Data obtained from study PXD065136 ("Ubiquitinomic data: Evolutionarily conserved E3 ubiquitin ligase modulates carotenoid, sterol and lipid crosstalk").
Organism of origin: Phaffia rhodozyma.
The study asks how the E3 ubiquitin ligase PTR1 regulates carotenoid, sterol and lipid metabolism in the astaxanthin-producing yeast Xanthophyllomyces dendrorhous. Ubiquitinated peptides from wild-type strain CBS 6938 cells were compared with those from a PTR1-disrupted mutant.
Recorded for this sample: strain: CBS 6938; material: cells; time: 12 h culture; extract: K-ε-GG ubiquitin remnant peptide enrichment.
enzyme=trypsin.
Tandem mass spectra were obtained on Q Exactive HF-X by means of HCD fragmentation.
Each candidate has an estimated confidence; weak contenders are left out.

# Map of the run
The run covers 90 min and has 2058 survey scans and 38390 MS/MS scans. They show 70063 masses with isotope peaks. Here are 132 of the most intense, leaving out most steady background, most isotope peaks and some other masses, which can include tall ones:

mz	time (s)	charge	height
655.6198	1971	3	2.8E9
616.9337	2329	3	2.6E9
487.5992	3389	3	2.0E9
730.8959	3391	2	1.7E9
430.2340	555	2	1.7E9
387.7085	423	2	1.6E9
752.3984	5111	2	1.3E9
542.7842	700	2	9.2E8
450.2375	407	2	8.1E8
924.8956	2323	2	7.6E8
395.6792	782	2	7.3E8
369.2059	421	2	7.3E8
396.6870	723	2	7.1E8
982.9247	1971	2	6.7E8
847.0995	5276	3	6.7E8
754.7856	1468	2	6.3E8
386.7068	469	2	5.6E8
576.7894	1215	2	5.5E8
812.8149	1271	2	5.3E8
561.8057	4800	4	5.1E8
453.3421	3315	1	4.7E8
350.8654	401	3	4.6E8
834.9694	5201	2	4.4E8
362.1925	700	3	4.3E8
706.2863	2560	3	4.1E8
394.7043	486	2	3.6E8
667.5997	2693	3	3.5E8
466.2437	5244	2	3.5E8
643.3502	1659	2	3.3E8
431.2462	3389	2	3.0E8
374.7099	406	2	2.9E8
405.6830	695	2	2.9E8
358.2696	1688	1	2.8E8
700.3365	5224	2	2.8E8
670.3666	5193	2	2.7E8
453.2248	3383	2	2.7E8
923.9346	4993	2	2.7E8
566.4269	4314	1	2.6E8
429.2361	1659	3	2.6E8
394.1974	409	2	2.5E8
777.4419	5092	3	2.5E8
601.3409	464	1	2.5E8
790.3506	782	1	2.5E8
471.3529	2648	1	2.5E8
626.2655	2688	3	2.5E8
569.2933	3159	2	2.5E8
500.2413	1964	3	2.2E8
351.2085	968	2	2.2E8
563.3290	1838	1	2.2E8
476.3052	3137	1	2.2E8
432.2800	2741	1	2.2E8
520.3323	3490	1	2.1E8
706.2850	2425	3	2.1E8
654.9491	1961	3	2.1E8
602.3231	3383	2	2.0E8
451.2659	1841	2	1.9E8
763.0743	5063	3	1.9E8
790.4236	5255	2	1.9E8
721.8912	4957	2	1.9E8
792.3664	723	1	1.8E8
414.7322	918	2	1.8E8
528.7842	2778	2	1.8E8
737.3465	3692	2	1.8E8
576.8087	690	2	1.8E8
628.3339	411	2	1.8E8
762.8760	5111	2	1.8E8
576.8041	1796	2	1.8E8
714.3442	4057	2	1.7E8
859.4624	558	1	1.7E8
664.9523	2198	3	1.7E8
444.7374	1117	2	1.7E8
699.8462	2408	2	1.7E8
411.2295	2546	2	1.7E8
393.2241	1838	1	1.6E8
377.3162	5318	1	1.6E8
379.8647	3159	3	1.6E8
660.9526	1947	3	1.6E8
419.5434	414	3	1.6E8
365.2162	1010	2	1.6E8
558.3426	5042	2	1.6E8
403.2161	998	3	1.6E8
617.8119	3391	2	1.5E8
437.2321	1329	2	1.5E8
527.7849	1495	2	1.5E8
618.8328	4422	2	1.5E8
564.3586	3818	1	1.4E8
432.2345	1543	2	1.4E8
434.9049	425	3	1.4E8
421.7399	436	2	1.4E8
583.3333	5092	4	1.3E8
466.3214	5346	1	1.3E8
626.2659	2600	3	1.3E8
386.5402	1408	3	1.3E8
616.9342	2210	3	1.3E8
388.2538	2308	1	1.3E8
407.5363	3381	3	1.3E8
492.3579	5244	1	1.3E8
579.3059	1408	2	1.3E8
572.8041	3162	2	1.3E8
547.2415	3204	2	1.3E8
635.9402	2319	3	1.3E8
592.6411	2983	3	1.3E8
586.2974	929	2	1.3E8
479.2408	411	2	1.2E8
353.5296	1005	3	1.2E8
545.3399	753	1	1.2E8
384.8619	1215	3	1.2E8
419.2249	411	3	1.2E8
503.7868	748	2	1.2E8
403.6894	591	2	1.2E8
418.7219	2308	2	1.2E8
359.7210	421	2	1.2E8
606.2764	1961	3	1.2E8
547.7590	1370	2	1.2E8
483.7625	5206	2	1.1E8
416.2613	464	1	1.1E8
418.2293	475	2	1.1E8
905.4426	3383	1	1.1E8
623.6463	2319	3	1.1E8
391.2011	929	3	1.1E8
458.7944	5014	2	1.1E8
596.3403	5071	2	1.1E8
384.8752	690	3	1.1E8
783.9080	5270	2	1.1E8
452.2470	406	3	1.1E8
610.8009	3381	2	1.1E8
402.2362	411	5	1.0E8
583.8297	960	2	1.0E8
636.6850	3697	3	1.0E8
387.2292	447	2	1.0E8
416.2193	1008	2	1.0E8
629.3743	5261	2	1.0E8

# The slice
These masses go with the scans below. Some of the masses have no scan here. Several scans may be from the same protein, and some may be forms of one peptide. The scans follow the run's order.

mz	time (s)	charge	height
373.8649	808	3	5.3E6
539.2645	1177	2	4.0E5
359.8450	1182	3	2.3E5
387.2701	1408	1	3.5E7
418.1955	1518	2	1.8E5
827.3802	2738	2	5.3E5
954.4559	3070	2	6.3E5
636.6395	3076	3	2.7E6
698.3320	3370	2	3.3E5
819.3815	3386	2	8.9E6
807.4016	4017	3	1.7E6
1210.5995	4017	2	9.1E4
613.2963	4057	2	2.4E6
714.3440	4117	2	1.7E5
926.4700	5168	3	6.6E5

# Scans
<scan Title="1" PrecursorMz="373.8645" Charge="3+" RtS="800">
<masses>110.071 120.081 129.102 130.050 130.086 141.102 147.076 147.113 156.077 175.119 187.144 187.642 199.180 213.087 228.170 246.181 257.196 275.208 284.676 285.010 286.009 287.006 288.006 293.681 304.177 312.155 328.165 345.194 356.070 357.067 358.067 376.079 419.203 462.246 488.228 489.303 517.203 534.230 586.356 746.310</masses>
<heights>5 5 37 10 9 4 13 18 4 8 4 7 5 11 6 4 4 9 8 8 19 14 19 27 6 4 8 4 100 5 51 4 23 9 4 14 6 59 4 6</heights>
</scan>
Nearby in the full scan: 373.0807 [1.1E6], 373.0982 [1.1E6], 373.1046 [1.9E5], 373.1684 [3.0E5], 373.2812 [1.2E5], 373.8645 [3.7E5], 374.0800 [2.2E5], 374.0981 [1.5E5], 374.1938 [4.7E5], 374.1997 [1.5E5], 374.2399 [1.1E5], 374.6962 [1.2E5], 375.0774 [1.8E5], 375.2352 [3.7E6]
Fragment ions: y1 (147.113), y2 (275.208), y3^2 (187.642), y4 (489.303), y5 (586.356), y5^2 (293.681), b2 (304.177), b3 (419.203), b4 (534.230), b6 (746.310), y1-H2O (129.102), y1-NH3 (130.086), y2-H2O (257.196), y5-H2O^2 (284.676), b4-NH3 (517.203), int PDV (312.155), Imm-F (120.081)
Assignment: RFDDPDVKK
How sure: 0.99
Protein: non-chaperonin molecular chaperone ATPase (A0A0F7ST05, Phaffia rhodozyma)

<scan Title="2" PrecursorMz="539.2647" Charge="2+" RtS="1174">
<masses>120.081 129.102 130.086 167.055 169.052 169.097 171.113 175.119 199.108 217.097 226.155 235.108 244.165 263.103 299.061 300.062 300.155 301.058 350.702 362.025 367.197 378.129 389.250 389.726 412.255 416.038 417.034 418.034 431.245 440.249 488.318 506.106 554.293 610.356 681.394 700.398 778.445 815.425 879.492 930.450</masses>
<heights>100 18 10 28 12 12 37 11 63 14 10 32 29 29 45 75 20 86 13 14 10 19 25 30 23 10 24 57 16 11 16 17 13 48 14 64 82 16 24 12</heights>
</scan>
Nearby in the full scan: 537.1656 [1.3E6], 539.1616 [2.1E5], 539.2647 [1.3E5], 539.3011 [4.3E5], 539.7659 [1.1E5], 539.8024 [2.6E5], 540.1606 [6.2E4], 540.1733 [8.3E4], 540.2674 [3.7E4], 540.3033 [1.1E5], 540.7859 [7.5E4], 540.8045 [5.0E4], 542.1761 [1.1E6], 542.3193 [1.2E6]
Fragment ions: y2 (389.250), y3 (488.318), y5 (700.398), y5^2 (350.702), y6 (815.425), y7 (930.450), b2 (263.103), b3 (378.129), y1-H2O (129.102), y1-NH3 (130.086), a2 (235.108), int PDVK[GG] (554.293), Imm-F (120.081)
Assignment: FDDPDVK[GG]K
How sure: 0.99
Protein: non-chaperonin molecular chaperone ATPase (A0A0F7ST05, Phaffia rhodozyma)

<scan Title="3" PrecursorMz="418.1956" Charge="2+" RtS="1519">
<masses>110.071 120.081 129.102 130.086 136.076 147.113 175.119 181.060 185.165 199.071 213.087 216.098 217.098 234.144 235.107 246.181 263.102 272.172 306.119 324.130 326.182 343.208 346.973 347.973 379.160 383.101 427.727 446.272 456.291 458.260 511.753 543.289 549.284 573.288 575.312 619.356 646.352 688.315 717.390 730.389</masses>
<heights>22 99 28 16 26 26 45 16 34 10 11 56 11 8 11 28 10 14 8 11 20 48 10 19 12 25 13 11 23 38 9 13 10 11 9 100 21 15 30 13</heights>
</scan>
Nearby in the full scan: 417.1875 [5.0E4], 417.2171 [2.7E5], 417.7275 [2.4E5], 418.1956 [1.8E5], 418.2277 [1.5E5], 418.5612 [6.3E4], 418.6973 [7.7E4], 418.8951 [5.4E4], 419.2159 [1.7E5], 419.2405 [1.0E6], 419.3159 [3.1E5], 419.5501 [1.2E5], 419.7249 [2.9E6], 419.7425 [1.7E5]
Relative to scan 2, the neutral mass is about 242.14 Da lighter. The peaks in common include that scan's b2. Shifted by that mass: that scan's y2 to 147.113 (y1 here), y3 to 246.181 (y2 here), y5 to 458.260 (y4 here), y6 to 573.288 (y5 here), y7 to 688.315 (y6 here).
Fragment ions: y1 (147.113), y2 (246.181), y4 (458.260), y5 (573.288), y6 (688.315), b2 (263.102), y1-H2O (129.102), y1-NH3 (130.086), a2 (235.107), Imm-F (120.081)
Assignment: FDDPDVK
How sure: 0.99
Protein: non-chaperonin molecular chaperone ATPase (A0A0F7ST05, Phaffia rhodozyma)

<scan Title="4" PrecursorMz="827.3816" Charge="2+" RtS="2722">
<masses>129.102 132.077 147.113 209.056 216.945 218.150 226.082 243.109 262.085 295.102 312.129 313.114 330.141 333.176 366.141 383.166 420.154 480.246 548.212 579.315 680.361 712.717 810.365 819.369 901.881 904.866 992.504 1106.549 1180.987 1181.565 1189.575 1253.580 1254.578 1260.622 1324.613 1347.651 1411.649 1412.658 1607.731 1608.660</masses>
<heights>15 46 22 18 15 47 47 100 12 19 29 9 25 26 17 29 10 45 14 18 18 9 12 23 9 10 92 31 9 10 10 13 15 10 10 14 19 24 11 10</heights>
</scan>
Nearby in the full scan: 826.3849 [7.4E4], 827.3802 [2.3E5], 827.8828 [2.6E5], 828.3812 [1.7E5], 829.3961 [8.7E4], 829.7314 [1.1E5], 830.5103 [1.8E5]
Fragment ions: y1 (147.113), y2 (218.150), y3 (333.176), y4 (480.246), y5 (579.315), y6 (680.361), y9 (992.504), y10 (1106.549), y11 (1253.580), y12 (1324.613), y13 (1411.649), b2 (243.109), b3 (330.141), b5 (548.212), y1-H2O (129.102), y12-CH4SO (1260.622), y13-CH4SO (1347.651), b2-NH3 (226.082), b3-H2O (312.129), b3-NH3 (313.114), b4-H2O (383.166), int M[Oxidation]N (262.085), int SAM[Oxidation]N (420.154), y11+i (1254.578), y13+i (1412.658)
Assignment: NQSAM[Oxidation]NPTNTVFDAK
How sure: 0.99
Protein: non-chaperonin molecular chaperone ATPase (A0A0F7ST05, Phaffia rhodozyma)

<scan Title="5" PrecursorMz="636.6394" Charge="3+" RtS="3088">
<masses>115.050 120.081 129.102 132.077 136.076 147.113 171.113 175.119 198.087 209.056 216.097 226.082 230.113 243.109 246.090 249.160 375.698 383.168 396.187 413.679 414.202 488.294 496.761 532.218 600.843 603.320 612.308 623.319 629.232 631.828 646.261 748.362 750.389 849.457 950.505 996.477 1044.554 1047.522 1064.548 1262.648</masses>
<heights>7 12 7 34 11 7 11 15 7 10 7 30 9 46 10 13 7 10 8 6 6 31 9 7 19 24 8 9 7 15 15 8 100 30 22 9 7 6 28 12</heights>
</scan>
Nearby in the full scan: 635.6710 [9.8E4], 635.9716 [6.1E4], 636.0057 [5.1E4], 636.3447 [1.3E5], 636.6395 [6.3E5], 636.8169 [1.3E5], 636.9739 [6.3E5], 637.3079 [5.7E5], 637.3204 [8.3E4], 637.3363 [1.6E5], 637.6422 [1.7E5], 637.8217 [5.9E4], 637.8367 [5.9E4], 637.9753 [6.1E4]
Fragment ions: y1 (175.119), y3 (488.294), y4 (603.320), y5 (750.389), y5^2 (375.698), y6 (849.457), y7 (950.505), y8 (1064.548), y10 (1262.648), y10^2 (631.828), b2 (243.109), b5 (532.218), b6 (646.261), y8-NH3 (1047.522), y10-NH3^2 (623.319), b2-NH3 (226.082), b4-H2O (383.168), b6-NH3 (629.232), int QS-H2O (198.087), int QS (216.097), int MN (246.090), Imm-F (120.081)
Assignment: NQSAMNPTNTVFDAK[GG]R
How sure: 0.99
Protein: non-chaperonin molecular chaperone ATPase (A0A0F7ST05, Phaffia rhodozyma)

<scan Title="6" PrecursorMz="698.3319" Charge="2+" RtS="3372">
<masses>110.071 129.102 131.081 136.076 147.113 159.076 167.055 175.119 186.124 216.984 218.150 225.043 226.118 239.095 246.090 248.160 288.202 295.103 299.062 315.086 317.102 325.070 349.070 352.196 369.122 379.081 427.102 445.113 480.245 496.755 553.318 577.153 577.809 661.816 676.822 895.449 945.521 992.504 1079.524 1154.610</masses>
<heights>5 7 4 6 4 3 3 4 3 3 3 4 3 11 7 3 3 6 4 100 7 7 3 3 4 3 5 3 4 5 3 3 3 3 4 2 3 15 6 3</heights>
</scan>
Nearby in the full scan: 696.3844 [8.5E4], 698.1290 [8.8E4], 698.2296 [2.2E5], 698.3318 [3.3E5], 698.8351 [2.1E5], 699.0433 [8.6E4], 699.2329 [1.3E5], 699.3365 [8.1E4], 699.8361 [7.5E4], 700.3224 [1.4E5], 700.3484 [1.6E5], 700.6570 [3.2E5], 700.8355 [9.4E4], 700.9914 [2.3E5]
Relative to scan 4, the neutral mass is about 258.10 Da lighter. Shared peaks include scan 4's y1, y2, y4 and y9.
Fragment ions: y1 (147.113), y2 (218.150), y4 (480.245), y8 (895.449), y9 (992.504), y9^2 (496.755), b2 (159.076), y1-H2O (129.102), a2 (131.081)
Assignment: SAMNPTNTVFDAK
How sure: 0.90
Protein: non-chaperonin molecular chaperone ATPase (A0A0F7ST05, Phaffia rhodozyma)

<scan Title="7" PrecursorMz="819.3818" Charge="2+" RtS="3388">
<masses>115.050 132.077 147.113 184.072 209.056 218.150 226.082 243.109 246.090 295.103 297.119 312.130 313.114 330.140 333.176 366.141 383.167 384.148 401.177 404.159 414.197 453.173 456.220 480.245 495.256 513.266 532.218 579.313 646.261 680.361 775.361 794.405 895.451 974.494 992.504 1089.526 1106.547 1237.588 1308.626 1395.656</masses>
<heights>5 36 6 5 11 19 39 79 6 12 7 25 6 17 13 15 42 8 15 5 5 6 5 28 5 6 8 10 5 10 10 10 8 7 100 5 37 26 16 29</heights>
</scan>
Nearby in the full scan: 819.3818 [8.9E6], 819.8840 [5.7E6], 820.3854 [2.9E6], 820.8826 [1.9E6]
Compared with scan 4, this peptide measures about 16.00 Da lighter. Recurring here: scan 4's y1, y2, y3, y4, y5, y6, y9 and y10. Shifted by that mass: scan 4's b5 to 532.218, y11 to 1237.588, y12 to 1308.626, y13 to 1395.656.
Fragment ions: y1 (147.113), y2 (218.150), y3 (333.176), y4 (480.245), y5 (579.313), y6 (680.361), y7 (794.405), y8 (895.451), y9 (992.504), y10 (1106.547), y11 (1237.588), y12 (1308.626), y13 (1395.656), b2 (243.109), b3 (330.140), b4 (401.177), b5 (532.218), b6 (646.261), y9-H2O (974.494), y10-NH3 (1089.526), b2-NH3 (226.082), b3-H2O (312.130), b3-NH3 (313.114), b4-H2O (383.167), b4-NH3 (384.148), int MN (246.090), int SAMN (404.159), int PTNT (414.197), int PTNTV (513.266)
Assignment: NQSAMNPTNTVFDAK
How sure: 0.99
Protein: non-chaperonin molecular chaperone ATPase (A0A0F7ST05, Phaffia rhodozyma)

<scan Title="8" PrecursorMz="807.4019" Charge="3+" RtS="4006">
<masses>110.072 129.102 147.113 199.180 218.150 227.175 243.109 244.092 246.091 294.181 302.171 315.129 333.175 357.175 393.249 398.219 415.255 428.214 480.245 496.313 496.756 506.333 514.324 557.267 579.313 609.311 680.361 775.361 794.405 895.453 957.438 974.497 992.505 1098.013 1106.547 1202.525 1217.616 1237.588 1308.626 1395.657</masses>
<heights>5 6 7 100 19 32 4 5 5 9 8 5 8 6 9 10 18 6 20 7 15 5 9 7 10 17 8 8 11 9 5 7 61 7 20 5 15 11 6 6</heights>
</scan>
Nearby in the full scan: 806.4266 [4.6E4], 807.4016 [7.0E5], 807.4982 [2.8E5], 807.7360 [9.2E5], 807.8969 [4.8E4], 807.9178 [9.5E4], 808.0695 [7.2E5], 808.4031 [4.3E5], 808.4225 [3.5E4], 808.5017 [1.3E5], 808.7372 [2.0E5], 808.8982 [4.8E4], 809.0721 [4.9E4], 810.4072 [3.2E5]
Against scan 7, this peptide measures about 782.43 Da heavier. Shared peaks include scan 7's y6, y7, y8, y9, y10, y11, y12 and y13.
Fragment ions: y1 (147.113), y2 (218.150), y3 (333.175), y4 (480.245), y5 (579.313), y6 (680.361), y7 (794.405), y8 (895.453), y9 (992.505), y9^2 (496.756), y10 (1106.547), y11 (1237.588), y12 (1308.626), y13 (1395.657), b2 (227.175), y1-H2O (129.102), y9-H2O (974.497), a2 (199.180), int NQ (243.109), int GDA (244.092), int MN (246.091), int GDAA (315.129), int IGDA (357.175)
Assignment: LIGDAAK[GG]NQSAMNPTNTVFDAK
How sure: 0.99
Protein: non-chaperonin molecular chaperone ATPase (A0A0F7ST05, Phaffia rhodozyma)

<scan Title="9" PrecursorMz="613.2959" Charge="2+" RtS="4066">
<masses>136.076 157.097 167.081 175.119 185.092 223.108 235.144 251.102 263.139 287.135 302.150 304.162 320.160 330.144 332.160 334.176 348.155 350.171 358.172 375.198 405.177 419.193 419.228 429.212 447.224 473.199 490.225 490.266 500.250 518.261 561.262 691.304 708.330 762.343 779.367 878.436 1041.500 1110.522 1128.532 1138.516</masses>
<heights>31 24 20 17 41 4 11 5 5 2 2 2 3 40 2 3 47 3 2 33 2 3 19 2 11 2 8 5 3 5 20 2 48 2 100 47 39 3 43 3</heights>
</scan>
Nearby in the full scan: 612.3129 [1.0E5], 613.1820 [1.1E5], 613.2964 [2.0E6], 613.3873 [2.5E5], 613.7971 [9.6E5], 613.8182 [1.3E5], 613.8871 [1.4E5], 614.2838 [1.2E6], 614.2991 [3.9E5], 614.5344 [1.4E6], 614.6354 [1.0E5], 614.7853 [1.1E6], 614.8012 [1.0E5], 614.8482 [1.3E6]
Fragment ions: y1 (175.119), y2 (304.162), y3 (375.198), y4 (490.225), y5 (561.262), y6 (708.330), y7 (779.367), y8 (878.436), y9 (1041.500), y10 (1128.532), b2 (185.092), b3 (348.155), b4 (447.224), b5 (518.261), y2-NH3 (287.135), y3-NH3 (358.172), y4-NH3 (473.199), y6-NH3 (691.304), y7-NH3 (762.343), y10-H2O (1110.522), b2-H2O (167.081), b3-H2O (330.144), b4-H2O (429.212), b5-H2O (500.250), a2 (157.097), a3 (320.160), a4 (419.228), a5 (490.266), int SY-CO (223.108), int YV-CO (235.144), int SY (251.102), int YV (263.139), int SYV-H2O (332.160), int YVA (334.176), int SYV (350.171), int AFAD (405.177), Imm-Y (136.076)
Assignment: PSYVAFADAER
How sure: 0.99
Protein: non-chaperonin molecular chaperone ATPase (A0A0F7ST05, Phaffia rhodozyma)

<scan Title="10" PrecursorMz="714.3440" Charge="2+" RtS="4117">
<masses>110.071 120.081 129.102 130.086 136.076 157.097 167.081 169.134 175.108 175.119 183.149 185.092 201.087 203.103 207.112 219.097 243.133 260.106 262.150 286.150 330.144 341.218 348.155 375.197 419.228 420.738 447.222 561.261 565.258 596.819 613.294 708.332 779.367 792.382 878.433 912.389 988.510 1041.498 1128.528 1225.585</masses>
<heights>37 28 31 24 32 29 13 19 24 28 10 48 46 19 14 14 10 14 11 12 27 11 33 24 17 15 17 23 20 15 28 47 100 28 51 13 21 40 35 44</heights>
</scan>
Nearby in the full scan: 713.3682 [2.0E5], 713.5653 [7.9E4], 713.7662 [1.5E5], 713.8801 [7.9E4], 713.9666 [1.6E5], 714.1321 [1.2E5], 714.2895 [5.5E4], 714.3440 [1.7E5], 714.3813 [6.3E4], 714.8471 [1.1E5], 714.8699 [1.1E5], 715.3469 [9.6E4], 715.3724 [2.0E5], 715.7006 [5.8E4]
Compared with scan 9, the neutral mass is about 202.10 Da heavier. Recurring here: that scan's y1, y3, y5, y6, y7, y8, y9 and y10.
Fragment ions: y1 (175.119), y3 (375.197), y5 (561.261), y6 (708.332), y7 (779.367), y8 (878.433), y9 (1041.498), y10 (1128.528), y11 (1225.585), y11^2 (613.294), b2 (203.103), y2-H2O (286.150), b2-H2O (185.092), a2 (175.108), int AE (201.087), int PSY-H2O (330.144), int PSY (348.155), int PSYV (447.222), Imm-F (120.081), Imm-Y (136.076)
Assignment: TTPSYVAFADAER
How sure: 0.99
Protein: non-chaperonin molecular chaperone ATPase (A0A0F7ST05, Phaffia rhodozyma)

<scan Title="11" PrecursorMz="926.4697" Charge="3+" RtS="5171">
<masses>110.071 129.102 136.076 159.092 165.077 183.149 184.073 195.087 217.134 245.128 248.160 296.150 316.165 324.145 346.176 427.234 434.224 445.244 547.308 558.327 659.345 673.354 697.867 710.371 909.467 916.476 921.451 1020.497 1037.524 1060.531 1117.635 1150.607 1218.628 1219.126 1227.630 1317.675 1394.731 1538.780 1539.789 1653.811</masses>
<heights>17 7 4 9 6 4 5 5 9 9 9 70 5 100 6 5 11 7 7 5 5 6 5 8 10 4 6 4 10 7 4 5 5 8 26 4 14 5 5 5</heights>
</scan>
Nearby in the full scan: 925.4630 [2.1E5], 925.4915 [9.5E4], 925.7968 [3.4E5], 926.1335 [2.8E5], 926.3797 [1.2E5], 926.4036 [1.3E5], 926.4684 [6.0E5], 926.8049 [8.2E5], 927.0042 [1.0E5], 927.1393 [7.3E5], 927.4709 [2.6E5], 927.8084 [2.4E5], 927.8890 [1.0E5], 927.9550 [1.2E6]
Fragment ions: y2 (248.160), y4 (434.224), y5 (547.308), y6 (710.371), y8 (909.467), y9 (1037.524), y10 (1150.607), y12 (1394.731), y12^2 (697.867), y14 (1538.780), y15 (1653.811), y22^2 (1227.630), b2 (324.145), y1-H2O (129.102), y9-NH3 (1020.497), y22-H2O^2 (1218.628), y22-NH3^2 (1219.126), a2 (296.150), int PF-CO (217.134), int PF (245.128), int PFT (346.176), int PFTV (445.244), int PFTVI (558.327), int PFTVID (673.354), Imm-H (110.071), Imm-Y (136.076), Imm-W (159.092), y14+i (1539.789)
Assignment: HWPFTVIDKDGSPFIQAQYLGETK
How sure: 0.90
Protein: non-chaperonin molecular chaperone ATPase (A0A0F7ST05, Phaffia rhodozyma)

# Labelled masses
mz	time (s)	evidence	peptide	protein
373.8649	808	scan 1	RFDDPDVKK	non-chaperonin molecular chaperone ATPase (A0A0F7ST05)
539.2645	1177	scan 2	FDDPDVK[GG]K	non-chaperonin molecular chaperone ATPase (A0A0F7ST05)
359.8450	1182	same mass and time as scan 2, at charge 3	FDDPDVK[GG]K	non-chaperonin molecular chaperone ATPase (A0A0F7ST05)
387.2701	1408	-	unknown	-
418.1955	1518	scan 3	FDDPDVK	non-chaperonin molecular chaperone ATPase (A0A0F7ST05)
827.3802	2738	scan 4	NQSAM[Oxidation]NPTNTVFDAK	non-chaperonin molecular chaperone ATPase (A0A0F7ST05)
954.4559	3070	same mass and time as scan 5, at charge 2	NQSAMNPTNTVFDAK[GG]R	non-chaperonin molecular chaperone ATPase (A0A0F7ST05)
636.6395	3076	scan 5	NQSAMNPTNTVFDAK[GG]R	non-chaperonin molecular chaperone ATPase (A0A0F7ST05)
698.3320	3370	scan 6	SAMNPTNTVFDAK	non-chaperonin molecular chaperone ATPase (A0A0F7ST05)
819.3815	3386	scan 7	NQSAMNPTNTVFDAK	non-chaperonin molecular chaperone ATPase (A0A0F7ST05)
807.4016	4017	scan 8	LIGDAAK[GG]NQSAMNPTNTVFDAK	non-chaperonin molecular chaperone ATPase (A0A0F7ST05)
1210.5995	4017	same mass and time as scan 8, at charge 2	LIGDAAK[GG]NQSAMNPTNTVFDAK	non-chaperonin molecular chaperone ATPase (A0A0F7ST05)
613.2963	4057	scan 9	PSYVAFADAER	non-chaperonin molecular chaperone ATPase (A0A0F7ST05)
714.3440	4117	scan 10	TTPSYVAFADAER	non-chaperonin molecular chaperone ATPase (A0A0F7ST05)
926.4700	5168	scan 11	HWPFTVIDKDGSPFIQAQYLGETK	non-chaperonin molecular chaperone ATPase (A0A0F7ST05)

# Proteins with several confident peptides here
- Scans 1, 2, 3, 4, 5, 6, 7, 8, 9, 10 and 11: 10 peptides of non-chaperonin molecular chaperone ATPase (A0A0F7ST05, Phaffia rhodozyma). These scans cover residues 41-76, 81-89 and 93-116 of its 617 residues.